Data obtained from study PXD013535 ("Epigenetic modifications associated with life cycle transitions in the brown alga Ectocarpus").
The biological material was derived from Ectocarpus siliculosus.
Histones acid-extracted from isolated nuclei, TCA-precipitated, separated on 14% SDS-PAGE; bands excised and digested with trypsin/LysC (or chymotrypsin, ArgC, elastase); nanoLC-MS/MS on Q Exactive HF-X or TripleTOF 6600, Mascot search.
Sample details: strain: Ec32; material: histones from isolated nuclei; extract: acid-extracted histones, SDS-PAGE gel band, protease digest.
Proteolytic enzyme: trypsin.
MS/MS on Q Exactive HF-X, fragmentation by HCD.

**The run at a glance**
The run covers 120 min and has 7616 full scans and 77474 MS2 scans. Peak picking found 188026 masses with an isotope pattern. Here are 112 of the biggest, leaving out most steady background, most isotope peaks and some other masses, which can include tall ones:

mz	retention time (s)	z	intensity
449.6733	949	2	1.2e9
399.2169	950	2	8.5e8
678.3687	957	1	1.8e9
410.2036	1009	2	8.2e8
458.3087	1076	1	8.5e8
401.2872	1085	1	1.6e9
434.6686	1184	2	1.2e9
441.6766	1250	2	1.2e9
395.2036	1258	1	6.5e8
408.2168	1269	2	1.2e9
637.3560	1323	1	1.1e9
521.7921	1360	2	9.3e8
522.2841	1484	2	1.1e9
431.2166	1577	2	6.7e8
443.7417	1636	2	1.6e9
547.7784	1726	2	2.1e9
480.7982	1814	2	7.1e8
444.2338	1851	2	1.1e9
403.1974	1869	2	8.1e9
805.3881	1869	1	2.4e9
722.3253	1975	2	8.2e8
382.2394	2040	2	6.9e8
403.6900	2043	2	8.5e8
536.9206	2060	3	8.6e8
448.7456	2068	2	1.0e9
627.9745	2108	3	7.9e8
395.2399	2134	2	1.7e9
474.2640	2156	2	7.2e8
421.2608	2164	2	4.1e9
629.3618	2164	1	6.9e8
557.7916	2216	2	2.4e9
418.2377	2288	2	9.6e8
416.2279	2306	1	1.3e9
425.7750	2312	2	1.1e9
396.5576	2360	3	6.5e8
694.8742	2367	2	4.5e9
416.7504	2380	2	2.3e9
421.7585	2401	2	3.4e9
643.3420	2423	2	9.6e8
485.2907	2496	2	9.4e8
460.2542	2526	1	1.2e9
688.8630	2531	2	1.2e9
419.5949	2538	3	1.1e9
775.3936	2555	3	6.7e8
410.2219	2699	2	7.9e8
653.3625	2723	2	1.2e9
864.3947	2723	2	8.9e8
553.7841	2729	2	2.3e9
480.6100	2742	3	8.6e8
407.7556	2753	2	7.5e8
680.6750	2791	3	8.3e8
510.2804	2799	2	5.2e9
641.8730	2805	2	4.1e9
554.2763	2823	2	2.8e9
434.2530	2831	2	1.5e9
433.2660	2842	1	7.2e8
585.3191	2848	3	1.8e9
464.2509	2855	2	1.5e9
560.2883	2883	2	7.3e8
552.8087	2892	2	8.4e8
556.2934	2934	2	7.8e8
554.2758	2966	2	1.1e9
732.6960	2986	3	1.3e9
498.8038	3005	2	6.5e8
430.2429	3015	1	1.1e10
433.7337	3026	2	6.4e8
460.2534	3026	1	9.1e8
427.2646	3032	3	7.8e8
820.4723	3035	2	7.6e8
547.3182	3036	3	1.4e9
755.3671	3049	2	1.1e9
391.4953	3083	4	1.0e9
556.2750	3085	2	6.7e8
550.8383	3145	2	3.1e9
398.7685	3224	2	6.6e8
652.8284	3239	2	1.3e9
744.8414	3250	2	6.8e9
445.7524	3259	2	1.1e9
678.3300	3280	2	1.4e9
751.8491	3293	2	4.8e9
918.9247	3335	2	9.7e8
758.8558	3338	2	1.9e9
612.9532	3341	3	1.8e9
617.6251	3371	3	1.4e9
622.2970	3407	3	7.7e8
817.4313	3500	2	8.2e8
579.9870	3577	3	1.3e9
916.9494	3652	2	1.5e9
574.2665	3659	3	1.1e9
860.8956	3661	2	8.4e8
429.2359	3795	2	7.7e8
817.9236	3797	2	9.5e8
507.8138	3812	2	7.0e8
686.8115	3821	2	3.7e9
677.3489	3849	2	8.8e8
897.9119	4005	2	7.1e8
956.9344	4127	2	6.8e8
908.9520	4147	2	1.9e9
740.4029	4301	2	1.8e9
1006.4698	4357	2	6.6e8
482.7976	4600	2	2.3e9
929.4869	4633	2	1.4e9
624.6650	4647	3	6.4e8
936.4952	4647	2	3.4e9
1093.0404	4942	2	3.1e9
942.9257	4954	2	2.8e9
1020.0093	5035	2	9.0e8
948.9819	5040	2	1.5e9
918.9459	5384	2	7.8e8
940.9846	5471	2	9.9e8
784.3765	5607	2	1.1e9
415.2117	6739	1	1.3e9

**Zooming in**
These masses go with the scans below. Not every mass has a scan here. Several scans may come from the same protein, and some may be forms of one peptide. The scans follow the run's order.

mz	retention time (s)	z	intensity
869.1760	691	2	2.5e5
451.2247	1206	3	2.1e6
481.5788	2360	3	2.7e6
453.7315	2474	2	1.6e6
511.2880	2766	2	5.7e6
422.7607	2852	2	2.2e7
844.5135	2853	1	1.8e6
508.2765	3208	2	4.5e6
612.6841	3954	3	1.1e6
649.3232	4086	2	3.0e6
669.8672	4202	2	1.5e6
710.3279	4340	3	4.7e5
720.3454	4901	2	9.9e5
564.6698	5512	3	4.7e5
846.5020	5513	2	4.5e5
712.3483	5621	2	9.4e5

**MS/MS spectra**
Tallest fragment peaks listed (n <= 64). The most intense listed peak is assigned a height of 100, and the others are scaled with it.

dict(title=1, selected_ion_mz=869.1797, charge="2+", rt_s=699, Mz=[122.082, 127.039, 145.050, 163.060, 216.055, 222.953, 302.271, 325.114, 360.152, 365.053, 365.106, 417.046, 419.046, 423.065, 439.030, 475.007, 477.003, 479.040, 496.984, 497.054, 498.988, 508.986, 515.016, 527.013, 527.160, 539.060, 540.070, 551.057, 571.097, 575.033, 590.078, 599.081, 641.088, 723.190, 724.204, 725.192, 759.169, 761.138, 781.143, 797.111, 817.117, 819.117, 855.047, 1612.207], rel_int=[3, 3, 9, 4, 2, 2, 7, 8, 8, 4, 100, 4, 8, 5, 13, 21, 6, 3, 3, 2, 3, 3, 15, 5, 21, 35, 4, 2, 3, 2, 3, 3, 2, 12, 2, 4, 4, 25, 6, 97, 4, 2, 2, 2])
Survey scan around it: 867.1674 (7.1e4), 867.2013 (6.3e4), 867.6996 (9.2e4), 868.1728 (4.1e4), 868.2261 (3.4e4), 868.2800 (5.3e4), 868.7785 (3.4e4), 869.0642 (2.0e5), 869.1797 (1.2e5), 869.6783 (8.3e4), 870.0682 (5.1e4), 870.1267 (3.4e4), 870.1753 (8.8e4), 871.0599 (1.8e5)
Fragment assignments: none made
Best match: none found

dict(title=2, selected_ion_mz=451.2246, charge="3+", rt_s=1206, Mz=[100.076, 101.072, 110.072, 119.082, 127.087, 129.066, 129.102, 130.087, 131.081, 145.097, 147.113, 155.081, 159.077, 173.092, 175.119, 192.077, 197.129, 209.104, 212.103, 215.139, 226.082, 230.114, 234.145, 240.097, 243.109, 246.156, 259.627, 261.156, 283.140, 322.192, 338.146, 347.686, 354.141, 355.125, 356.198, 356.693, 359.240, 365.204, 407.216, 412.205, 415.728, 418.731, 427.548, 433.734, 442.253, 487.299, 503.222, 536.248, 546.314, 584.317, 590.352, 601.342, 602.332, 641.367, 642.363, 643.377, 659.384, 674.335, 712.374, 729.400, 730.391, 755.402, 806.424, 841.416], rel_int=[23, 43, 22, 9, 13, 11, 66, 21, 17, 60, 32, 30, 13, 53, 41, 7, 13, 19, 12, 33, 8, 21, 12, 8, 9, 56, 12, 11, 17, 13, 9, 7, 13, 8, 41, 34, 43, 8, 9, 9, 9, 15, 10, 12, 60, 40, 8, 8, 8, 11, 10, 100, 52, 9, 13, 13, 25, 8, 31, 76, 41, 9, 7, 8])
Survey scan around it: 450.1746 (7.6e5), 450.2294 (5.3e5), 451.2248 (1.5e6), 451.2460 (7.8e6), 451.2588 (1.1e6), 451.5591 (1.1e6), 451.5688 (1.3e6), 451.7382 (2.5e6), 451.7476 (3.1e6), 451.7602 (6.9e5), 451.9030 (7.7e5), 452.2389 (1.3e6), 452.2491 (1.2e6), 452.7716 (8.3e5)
Fragment assignments:
mz,ion
147.113,y1+ +K
234.145,y2+ +S
590.352,y6+
806.424,y8+ +SE
427.548,y12+++
209.104,b2+ +AH
338.146,b3+ +E
503.222,b10++
129.102,y1-H2O+
130.087,y1-NH3+
110.072,imm. H
Best match: AHEAHSEGVSLSK - 0.90
Protein: Serine/threonine-protein phosphatase (Esi_0128_0073, D8LDZ8)

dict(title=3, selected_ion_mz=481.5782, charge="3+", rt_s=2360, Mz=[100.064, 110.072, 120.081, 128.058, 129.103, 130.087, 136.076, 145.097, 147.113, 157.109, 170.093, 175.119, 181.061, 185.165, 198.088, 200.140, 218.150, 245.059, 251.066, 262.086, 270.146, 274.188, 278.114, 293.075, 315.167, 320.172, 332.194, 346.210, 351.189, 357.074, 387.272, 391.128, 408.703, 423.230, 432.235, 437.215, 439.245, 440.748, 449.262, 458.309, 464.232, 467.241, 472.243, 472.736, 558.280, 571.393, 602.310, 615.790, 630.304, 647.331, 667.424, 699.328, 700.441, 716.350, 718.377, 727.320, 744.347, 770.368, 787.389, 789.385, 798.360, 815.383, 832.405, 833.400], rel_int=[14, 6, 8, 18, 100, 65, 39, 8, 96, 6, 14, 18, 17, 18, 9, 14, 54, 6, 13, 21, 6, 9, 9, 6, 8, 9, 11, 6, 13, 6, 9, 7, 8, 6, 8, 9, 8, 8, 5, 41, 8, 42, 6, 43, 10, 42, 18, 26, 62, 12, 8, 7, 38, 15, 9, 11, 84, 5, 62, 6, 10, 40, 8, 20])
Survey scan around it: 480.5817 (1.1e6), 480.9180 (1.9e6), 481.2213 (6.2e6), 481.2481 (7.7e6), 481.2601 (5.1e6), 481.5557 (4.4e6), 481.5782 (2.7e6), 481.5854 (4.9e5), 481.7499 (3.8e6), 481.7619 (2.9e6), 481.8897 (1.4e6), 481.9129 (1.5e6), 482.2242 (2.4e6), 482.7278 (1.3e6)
Fragment assignments:
mz,ion
175.119,y1+ +R
351.189,y6++
408.703,y7++ +D
558.280,y10++ +ALD
615.790,y11++ +D
157.109,y1-H2O+
185.165,a2+
Best match: LVDALDDTPGRDR - 0.65; AKFQRGDYMGAAK - 0.05
Another sequence also explains some of the peaks.
Protein: protein xylosyltransferase (Esi_0041_0152, D8LMY0), if the peptide is right
Probable co-eluting peptide: NM(ox)EIAIVR, charge 2, m/z 481.26; its peaks: b2+ 262.086, y2+ 274.188, y3+ 387.272, b3+ 391.128, y4+ 458.309, y5+ 571.393, y6+ 700.441

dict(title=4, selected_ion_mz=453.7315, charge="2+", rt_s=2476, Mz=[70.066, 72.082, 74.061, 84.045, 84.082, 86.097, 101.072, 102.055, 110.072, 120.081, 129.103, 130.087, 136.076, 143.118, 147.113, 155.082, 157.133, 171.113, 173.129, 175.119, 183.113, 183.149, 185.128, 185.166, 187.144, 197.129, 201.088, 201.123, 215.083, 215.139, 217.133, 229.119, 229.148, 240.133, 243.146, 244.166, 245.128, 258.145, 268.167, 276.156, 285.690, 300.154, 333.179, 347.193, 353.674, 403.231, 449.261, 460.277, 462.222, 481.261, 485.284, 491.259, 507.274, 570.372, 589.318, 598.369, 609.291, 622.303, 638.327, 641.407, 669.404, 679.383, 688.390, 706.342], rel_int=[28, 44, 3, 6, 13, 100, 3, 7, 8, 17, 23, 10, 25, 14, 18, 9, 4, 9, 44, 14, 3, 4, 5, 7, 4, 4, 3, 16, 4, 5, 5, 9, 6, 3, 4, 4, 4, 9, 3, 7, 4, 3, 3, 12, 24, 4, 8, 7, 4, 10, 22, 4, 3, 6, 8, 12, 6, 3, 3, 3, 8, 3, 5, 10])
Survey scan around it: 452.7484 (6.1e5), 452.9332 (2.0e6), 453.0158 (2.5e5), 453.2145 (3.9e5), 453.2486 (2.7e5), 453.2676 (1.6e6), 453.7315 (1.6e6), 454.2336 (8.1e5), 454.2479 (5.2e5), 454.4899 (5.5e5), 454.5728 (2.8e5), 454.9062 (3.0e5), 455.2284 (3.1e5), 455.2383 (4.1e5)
Fragment assignments:
mz,ion
147.113,y1+ +K
276.156,y2+ +E
333.179,y3+ +G
462.222,y4+ +E
609.291,y5+ +F
706.342,y6+ +P
353.674,y6++
201.123,b2+ +SL
129.103,y1-H2O+
130.087,y1-NH3+
258.145,y2-H2O+
183.113,b2-H2O+
173.129,a2+
217.133,int. PF-CO
245.128,int. PF
70.066,imm. P
84.045,imm. E-H2O
84.082,imm. K-NH3
86.097,imm. L/I
102.055,imm. E
120.081,imm. F
Best match: SLPFEGEK - 0.99
Protein: protein xylosyltransferase (Esi_0041_0152, D8LMY0)
Probable co-eluting peptide: VRTQLAVEIAEK, charge 3, m/z 452.93; its peaks: y3+ 347.193, y4+ 460.277, b4+ 485.284, y5+ 589.318, b5+ 598.369, b6+ 669.404, y6+ 688.390

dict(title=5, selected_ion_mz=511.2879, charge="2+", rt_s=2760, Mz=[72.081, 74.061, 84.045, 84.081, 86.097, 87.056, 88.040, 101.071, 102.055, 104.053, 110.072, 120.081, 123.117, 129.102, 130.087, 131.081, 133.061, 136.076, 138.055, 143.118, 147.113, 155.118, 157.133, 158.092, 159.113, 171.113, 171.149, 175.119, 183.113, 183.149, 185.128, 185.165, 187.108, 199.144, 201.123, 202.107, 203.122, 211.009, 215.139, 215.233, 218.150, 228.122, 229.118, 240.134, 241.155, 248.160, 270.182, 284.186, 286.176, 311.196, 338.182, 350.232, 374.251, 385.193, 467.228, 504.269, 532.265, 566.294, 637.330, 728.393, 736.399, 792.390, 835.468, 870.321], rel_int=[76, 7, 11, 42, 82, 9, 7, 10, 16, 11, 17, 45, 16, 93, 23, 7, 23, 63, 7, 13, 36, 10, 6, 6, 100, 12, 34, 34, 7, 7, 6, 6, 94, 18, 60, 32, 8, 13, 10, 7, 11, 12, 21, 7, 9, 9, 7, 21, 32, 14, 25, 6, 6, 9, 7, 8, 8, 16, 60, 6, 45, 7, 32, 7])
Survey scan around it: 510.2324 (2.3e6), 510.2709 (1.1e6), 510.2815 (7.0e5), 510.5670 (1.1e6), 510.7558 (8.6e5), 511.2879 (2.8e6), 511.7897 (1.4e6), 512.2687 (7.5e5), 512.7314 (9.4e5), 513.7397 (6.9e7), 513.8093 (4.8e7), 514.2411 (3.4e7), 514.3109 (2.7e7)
Fragment assignments:
mz,ion
175.119,y1+ +R
338.182,y2+ +Y
467.228,y3+ +E
566.294,y4+ +V
637.330,y5+ +A
736.399,y6+ +V
835.468,y7+ +V
187.108,b2+ +SV
286.176,b3+ +V
158.092,y1-NH3+
159.113,a2+
143.118,int. VA-CO
171.113,int. VA
171.149,int. VV-CO
199.144,int. VV
201.123,int. VE-CO
229.118,int. VE
270.182,int. VVA
72.081,imm. V
84.045,imm. E-H2O
102.055,imm. E
136.076,imm. Y
Best match: SVVVAVEYR - 0.99
Protein: Small ribosomal subunit protein uS17c (rps17, D1J743)

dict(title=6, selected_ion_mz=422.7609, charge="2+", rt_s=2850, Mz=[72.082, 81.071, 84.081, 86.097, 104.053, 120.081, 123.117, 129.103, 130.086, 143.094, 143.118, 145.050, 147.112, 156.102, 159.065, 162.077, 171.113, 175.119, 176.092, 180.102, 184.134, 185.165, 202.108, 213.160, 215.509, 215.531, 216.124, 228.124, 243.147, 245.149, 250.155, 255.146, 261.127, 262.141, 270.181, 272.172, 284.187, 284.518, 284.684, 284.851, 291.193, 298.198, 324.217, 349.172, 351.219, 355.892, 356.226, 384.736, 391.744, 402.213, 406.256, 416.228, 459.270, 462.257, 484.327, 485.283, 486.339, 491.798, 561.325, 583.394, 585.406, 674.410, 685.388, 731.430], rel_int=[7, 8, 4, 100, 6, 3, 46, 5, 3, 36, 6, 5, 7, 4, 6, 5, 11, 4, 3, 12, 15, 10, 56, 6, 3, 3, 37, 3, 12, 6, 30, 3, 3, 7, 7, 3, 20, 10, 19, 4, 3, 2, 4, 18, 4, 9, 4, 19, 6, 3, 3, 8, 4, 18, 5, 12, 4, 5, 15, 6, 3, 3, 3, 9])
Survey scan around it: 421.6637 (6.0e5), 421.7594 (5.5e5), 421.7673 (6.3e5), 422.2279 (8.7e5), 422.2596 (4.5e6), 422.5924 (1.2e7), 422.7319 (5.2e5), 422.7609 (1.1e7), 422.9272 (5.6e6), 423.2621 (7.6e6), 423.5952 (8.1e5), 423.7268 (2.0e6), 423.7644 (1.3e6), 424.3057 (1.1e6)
Fragment assignments:
mz,ion
147.112,y1+ +K
262.141,y2+ +D
349.172,y3+ +S
462.257,y4+ +I
561.325,y5+ +V
674.410,y6+ +I
731.430,y7+ +G
171.113,b2+ +LG
129.103,y1-H2O+
130.086,y1-NH3+
143.118,a2+
270.181,int. GIV
72.082,imm. V
84.081,imm. K-NH3
86.097,imm. L/I
Best match: LGIVISDK - 0.99
Protein: Small ribosomal subunit protein uS17c (rps17, D1J743)

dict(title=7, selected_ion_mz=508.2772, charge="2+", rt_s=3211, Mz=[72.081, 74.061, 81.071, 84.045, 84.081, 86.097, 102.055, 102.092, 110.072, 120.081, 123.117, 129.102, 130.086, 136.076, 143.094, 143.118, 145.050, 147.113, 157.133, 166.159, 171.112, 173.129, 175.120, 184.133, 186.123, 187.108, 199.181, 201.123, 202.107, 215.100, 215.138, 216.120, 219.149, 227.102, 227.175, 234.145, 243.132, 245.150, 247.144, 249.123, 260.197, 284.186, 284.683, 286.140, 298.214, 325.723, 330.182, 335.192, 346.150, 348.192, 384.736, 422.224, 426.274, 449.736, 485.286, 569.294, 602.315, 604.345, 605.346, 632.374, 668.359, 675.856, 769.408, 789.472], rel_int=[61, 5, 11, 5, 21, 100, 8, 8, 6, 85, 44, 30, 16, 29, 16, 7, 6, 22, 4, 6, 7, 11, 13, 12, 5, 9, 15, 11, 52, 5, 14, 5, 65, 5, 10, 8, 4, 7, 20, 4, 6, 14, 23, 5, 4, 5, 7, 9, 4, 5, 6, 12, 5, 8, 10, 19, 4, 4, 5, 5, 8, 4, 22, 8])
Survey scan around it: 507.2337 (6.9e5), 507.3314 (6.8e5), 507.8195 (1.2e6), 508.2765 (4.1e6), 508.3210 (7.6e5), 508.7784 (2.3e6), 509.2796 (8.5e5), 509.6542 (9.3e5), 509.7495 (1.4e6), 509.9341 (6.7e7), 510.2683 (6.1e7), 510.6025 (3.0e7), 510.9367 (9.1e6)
Fragment assignments:
mz,ion
147.113,y1+ +K
234.145,y2+ +S
335.192,y3+ +T
422.224,y4+ +S
569.294,y5+ +F
668.359,y6+ +V
769.408,y7+ +T
247.144,b2+ +VF
348.192,b3+ +T
129.102,y1-H2O+
130.086,y1-NH3+
449.736,y8-H2O++
330.182,b3-H2O+
219.149,a2+
72.081,imm. V
74.061,imm. T
84.081,imm. K-NH3
120.081,imm. F
Best match: VFTVFSTSK - 0.99
Protein: Serine/threonine-protein phosphatase (Esi_0128_0073, D8LDZ8)

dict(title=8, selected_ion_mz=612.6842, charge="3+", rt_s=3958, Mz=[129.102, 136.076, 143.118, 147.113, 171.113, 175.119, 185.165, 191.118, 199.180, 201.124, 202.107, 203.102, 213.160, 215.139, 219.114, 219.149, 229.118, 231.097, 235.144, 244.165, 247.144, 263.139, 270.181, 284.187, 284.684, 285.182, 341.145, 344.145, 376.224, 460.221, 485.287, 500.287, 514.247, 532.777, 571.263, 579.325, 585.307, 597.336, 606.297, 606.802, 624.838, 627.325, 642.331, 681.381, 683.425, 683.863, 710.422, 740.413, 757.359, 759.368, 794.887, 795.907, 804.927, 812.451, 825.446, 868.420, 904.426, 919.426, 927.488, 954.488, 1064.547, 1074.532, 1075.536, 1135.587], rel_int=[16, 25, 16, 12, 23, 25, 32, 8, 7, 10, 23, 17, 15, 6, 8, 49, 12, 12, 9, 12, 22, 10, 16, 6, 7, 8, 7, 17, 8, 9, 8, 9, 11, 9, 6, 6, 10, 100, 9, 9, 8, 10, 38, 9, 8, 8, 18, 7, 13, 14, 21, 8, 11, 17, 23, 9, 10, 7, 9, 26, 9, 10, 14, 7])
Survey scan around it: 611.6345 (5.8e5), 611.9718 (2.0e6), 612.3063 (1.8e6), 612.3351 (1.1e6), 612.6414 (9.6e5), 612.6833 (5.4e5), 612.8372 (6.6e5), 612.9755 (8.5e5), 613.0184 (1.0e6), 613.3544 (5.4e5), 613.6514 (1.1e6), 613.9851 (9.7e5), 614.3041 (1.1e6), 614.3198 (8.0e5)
Fragment assignments:
mz,ion
175.119,y1+ +R
683.425,y6+
927.488,y8+ +DE
1064.547,y9+ +H
532.777,y9++
1135.587,y10+ +A
624.838,y11++ +L
681.381,y12++ +I
213.160,b2+ +LV
376.224,b3+ +Y
185.165,a2+
136.076,imm. Y
Best match: LVYVILAHDEPAQIVR - 0.99
Protein: protein xylosyltransferase (Esi_0041_0152, D8LMY0)
Probable co-eluting peptide: GLVEDIPPLDR, charge 2, m/z 612.34; its peaks: b2+ 171.113, b3+ 270.181, y4+ 500.287, b5+ 514.247, y5+ 597.336, y6+ 710.422, y7+ 825.446, y8+ 954.488

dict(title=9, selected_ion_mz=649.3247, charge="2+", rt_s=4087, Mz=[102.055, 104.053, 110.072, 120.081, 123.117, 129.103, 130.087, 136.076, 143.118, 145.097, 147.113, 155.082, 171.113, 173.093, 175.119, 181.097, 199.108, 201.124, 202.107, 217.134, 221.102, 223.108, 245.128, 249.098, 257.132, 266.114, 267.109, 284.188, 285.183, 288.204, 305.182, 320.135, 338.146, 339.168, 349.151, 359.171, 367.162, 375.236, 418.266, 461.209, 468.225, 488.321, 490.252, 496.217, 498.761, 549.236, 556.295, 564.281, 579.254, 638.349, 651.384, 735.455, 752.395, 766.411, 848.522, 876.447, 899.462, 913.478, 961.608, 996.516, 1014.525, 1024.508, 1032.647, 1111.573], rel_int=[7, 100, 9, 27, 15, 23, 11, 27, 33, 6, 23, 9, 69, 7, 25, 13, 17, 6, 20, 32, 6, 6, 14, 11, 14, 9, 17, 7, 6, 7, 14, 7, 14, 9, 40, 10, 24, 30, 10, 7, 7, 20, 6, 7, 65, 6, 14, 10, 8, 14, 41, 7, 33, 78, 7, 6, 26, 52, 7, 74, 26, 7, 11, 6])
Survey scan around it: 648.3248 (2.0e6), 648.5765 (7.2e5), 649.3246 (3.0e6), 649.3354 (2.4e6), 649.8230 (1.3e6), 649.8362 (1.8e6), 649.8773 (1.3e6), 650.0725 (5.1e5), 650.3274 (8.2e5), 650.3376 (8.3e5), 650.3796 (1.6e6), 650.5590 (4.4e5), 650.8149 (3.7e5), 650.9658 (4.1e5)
Fragment assignments:
mz,ion
175.119,y1+ +R
288.204,y2+ +I
375.236,y3+ +S
488.321,y4+ +I
651.384,y5+ +Y
766.411,y6+ +D
913.478,y7+ +F
1014.525,y8+ +T
1111.573,y9+ +P
556.295,y9++
996.516,y8-H2O+
498.761,y8-H2O++
266.114,b3-H2O+
367.162,b4-H2O+
102.055,a1+
155.082,int. GP
171.113,int. PT-CO
181.097,int. PT-H2O
199.108,int. PT
201.124,int. IS
120.081,imm. F
136.076,imm. Y
Best match: EGPTFDYISIR - 0.99
Protein: protein xylosyltransferase (Esi_0041_0152, D8LMY0)
Probable co-eluting peptide: EHALLAFTLGVK, charge 2, m/z 649.88; its peaks: y1+ 147.113, b2+ 267.109, b3+ 338.146, y8+ 848.522, y9+ 961.608, y10+ 1032.647

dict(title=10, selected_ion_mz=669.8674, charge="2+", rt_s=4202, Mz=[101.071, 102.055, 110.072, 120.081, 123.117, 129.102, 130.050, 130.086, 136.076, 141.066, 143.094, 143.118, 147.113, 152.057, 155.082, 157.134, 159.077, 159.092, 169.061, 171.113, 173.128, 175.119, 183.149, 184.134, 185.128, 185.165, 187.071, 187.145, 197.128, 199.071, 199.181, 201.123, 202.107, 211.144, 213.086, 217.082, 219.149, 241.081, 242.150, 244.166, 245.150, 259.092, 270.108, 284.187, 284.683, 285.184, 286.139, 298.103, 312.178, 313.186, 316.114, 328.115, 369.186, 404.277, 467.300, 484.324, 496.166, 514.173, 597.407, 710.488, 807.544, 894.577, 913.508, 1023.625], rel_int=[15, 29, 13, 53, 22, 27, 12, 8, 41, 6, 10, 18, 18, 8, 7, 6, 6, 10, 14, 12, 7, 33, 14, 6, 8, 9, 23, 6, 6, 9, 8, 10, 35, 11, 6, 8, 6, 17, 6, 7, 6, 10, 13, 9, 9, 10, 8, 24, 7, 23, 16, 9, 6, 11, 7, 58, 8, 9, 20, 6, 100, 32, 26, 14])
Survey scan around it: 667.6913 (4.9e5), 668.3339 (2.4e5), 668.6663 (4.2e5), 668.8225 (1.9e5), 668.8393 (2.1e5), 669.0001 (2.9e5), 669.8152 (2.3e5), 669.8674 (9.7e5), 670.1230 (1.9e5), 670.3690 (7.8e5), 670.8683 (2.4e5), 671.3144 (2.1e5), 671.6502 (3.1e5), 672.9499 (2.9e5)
Fragment assignments:
mz,ion
175.119,y1+ +R
484.324,y4+ +PVL
597.407,y5+ +L
710.488,y6+ +I
807.544,y7+ +P
404.277,y7++
894.577,y8+ +S
1023.625,y9+ +E
187.071,b2+ +EG
316.114,b3+ +E
467.300,y4-NH3+
169.061,b2-H2O+
298.103,b3-H2O+
514.173,b5-H2O+
102.055,a1+
159.077,a2+
Best match: EGEESPILPVLR - 0.99
Protein: Uncharacterized protein (Esi_0059_0126, D8LQA5)

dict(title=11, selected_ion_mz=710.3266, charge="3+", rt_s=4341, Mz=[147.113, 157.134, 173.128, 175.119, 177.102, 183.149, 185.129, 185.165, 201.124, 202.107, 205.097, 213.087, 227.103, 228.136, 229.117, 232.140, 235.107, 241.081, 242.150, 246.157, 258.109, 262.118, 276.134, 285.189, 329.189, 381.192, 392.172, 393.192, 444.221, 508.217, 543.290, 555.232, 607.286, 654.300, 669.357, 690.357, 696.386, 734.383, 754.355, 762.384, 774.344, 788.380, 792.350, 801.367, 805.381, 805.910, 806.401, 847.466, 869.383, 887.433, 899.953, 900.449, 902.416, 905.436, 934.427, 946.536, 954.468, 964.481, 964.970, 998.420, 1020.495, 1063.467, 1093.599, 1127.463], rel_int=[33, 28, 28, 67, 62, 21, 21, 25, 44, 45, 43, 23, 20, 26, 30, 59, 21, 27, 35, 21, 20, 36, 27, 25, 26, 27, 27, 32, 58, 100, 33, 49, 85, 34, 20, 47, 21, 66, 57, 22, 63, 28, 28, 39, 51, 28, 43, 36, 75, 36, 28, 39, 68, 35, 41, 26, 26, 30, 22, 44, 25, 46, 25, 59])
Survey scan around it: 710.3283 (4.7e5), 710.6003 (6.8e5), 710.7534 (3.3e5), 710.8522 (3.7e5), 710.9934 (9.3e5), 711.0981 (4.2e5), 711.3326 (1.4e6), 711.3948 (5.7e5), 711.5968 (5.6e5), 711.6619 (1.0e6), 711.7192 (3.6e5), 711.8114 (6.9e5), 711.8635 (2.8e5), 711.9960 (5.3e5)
Fragment assignments: none made
Best match: not identified
Seems to contain ions of: ALGM(ox)STGASLVEEDFVDM(ox)AR, charge 3, m/z 710.99; its peaks: y1+ 175.119, b2+ 185.129, b3+ 242.150, y2+ 246.157, y3+ 393.192, y4+ 508.217, y5+ 607.286, y6+ 754.355, y7+ 869.383, b10+ 905.436, y8+ 998.420, y9+ 1127.463

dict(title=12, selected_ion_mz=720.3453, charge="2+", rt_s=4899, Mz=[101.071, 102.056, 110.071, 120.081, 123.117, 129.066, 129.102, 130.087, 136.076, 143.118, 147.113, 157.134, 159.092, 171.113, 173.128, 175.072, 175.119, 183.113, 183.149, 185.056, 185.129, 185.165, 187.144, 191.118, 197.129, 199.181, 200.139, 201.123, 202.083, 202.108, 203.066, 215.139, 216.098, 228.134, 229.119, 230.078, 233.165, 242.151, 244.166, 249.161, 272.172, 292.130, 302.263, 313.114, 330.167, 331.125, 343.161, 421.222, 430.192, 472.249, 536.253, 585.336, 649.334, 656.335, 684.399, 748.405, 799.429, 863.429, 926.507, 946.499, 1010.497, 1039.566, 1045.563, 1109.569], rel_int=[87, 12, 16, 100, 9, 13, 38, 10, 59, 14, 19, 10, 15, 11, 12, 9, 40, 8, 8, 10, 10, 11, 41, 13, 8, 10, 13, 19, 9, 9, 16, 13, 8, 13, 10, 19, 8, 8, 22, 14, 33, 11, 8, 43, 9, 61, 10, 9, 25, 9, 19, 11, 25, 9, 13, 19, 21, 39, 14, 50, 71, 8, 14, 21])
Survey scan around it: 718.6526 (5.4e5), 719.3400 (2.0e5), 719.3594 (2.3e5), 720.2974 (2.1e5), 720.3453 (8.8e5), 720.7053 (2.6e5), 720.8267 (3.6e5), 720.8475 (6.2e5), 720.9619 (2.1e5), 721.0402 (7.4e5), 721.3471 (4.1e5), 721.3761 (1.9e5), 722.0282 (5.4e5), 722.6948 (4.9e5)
Fragment assignments:
mz,ion
175.119,y1+ +R
421.222,y3+ +M(ox)V
536.253,y4+ +D
649.334,y5+ +L
748.405,y6+ +V
863.429,y7+ +D
1010.497,y8+ +F
1109.569,y9+ +V
203.066,b2+ +DS
331.125,b3+ +Q
430.192,b4+ +V
472.249,y4-CH4SO+
585.336,y5-CH4SO+
799.429,y7-CH4SO+
946.499,y8-CH4SO+
1045.563,y9-CH4SO+
185.056,b2-H2O+
313.114,b3-H2O+
175.072,a2+
101.071,imm. Q
120.081,imm. F
Best match: DSQVFDVLDM(ox)VR - 0.99
Protein: protein xylosyltransferase (Esi_0041_0152, D8LMY0)

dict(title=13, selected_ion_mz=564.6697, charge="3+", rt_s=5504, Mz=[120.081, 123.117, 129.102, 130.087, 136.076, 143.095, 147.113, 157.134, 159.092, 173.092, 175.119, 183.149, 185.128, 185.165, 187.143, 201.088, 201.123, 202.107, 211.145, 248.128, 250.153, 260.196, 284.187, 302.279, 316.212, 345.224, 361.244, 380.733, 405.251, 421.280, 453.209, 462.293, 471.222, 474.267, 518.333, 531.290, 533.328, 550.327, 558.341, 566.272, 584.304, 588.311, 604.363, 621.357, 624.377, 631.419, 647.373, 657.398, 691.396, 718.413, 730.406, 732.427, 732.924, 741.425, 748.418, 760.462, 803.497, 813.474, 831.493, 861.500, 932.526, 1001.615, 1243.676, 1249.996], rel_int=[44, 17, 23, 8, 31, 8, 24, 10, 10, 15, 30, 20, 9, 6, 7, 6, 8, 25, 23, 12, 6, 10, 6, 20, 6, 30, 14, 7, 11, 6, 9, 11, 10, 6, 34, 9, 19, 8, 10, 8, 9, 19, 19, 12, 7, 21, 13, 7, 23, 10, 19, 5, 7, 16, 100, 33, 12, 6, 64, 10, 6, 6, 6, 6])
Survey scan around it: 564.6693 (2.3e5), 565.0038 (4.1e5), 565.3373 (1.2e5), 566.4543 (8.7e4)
Fragment assignments:
mz,ion
147.113,y1+ +K
260.196,y2+ +I
361.244,y3+ +T
462.293,y4+ +T
533.328,y5+ +A
604.363,y6+ +A
691.396,y7+ +S
748.418,y8+ +G
861.500,y9+ +L
932.526,y10+ +A
531.290,y11++ +E
741.425,y15++
211.145,b2+ +LP
405.251,b4+ +PP
518.333,b5+ +L
631.419,b6+ +L
760.462,b7+ +E
831.493,b8+ +A
1001.615,b10+ +LG
129.102,y1-H2O+
130.087,y1-NH3+
730.406,y8-H2O+
732.427,y15-H2O++
732.924,y15-NH3++
813.474,b8-H2O+
183.149,a2+
803.497,a8+
157.134,int. AL-CO
173.092,int. AT
185.128,int. AL
201.088,int. EA
421.280,int. PPLL
621.357,int. PPLLEA
647.373,int. PPPLLE
Best match: LPPPLLEALGSAATTIK - 0.98
Protein: Uncharacterized protein (Esi_0059_0126, D8LQA5)

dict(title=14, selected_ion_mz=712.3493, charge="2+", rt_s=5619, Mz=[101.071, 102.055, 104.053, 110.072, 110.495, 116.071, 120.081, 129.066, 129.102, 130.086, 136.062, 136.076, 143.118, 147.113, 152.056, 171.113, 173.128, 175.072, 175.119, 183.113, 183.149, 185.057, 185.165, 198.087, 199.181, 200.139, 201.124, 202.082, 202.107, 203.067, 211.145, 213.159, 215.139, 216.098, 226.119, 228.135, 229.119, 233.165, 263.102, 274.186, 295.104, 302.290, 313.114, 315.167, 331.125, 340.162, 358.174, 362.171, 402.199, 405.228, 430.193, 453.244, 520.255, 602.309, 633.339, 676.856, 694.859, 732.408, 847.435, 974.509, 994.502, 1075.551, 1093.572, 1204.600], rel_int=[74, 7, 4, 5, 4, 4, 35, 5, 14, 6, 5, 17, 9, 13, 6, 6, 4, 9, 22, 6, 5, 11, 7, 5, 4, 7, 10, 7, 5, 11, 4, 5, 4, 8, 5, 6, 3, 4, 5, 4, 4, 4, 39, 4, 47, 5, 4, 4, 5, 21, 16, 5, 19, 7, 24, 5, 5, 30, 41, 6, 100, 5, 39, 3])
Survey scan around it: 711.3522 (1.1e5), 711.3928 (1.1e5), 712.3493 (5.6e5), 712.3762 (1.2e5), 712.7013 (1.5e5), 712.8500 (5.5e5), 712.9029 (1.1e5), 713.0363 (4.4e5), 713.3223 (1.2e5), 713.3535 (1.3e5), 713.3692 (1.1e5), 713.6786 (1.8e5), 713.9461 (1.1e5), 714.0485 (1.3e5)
Relative to scan 12, this peptide measures about 15.99 Da lighter. The peaks in common include that scan's b2+, b3+, b4+ and y1+. Moved by the same mass: scan 12's y3+ to 405.228, y4+ to 520.255, y5+ to 633.339, y6+ to 732.408, y7+ to 847.435.
Fragment assignments:
mz,ion
175.119,y1+ +R
274.186,y2+ +V
405.228,y3+ +M
520.255,y4+ +D
633.339,y5+ +L
732.408,y6+ +V
847.435,y7+ +D
994.502,y8+ +F
1093.572,y9+ +V
203.067,b2+ +DS
331.125,b3+ +Q
430.193,b4+ +V
1075.551,y9-H2O+
1204.600,y10-NH3+
602.309,y10-H2O++
185.057,b2-H2O+
313.114,b3-H2O+
175.072,a2+
402.199,a4+
185.165,int. VL-CO
198.087,int. SQ-H2O
200.139,int. QV-CO
201.124,int. LD-CO
213.159,int. VL
216.098,int. SQ
228.135,int. QV
229.119,int. LD
263.102,int. FD
315.167,int. SQV
362.171,int. VFD
101.071,imm. Q
104.053,imm. M
120.081,imm. F
Best match: DSQVFDVLDMVR - 0.99
Protein: protein xylosyltransferase (Esi_0041_0152, D8LMY0)

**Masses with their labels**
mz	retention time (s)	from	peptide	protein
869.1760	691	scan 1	unknown	-
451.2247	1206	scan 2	AHEAHSEGVSLSK	Serine/threonine-protein phosphatase (D8LDZ8)
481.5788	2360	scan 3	LVDALDDTPGRDR (uncertain)	protein xylosyltransferase (D8LMY0), if the peptide is right
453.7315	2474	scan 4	SLPFEGEK	protein xylosyltransferase (D8LMY0)
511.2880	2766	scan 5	SVVVAVEYR	rps17
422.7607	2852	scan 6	LGIVISDK	rps17
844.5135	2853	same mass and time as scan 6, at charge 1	LGIVISDK	rps17
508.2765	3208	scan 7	VFTVFSTSK	Serine/threonine-protein phosphatase (D8LDZ8)
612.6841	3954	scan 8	LVYVILAHDEPAQIVR	protein xylosyltransferase (D8LMY0)
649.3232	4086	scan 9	EGPTFDYISIR	protein xylosyltransferase (D8LMY0)
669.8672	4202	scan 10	EGEESPILPVLR	Uncharacterized protein (D8LQA5)
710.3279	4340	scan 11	unknown	-
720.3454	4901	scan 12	DSQVFDVLDM(ox)VR	protein xylosyltransferase (D8LMY0)
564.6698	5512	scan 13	LPPPLLEALGSAATTIK	Uncharacterized protein (D8LQA5)
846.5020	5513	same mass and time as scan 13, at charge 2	LPPPLLEALGSAATTIK	Uncharacterized protein (D8LQA5)
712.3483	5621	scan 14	DSQVFDVLDMVR	protein xylosyltransferase (D8LMY0)

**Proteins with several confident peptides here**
- Scans 2 and 7: 2 peptides of Serine/threonine-protein phosphatase (Esi_0128_0073, D8LDZ8). These scans cover residues 394-406 and 410-418 of its 584 residues.
- Scans 4, 8, 9, 12 and 14: 4 peptides of protein xylosyltransferase (Esi_0041_0152, D8LMY0). These scans cover residues 126-133, 160-175, 442-453 and 461-471 of its 530 residues. Scan 3 may belong here too.
- Scans 5 and 6: 2 peptides of Small ribosomal subunit protein uS17c (rps17, D1J743). These scans cover residues 7-14 and 18-26 of its 84 residues.
- Scans 10 and 13: 2 peptides of Uncharacterized protein (Esi_0059_0126, D8LQA5). These scans cover residues 48-59 and 84-100 of its 157 residues.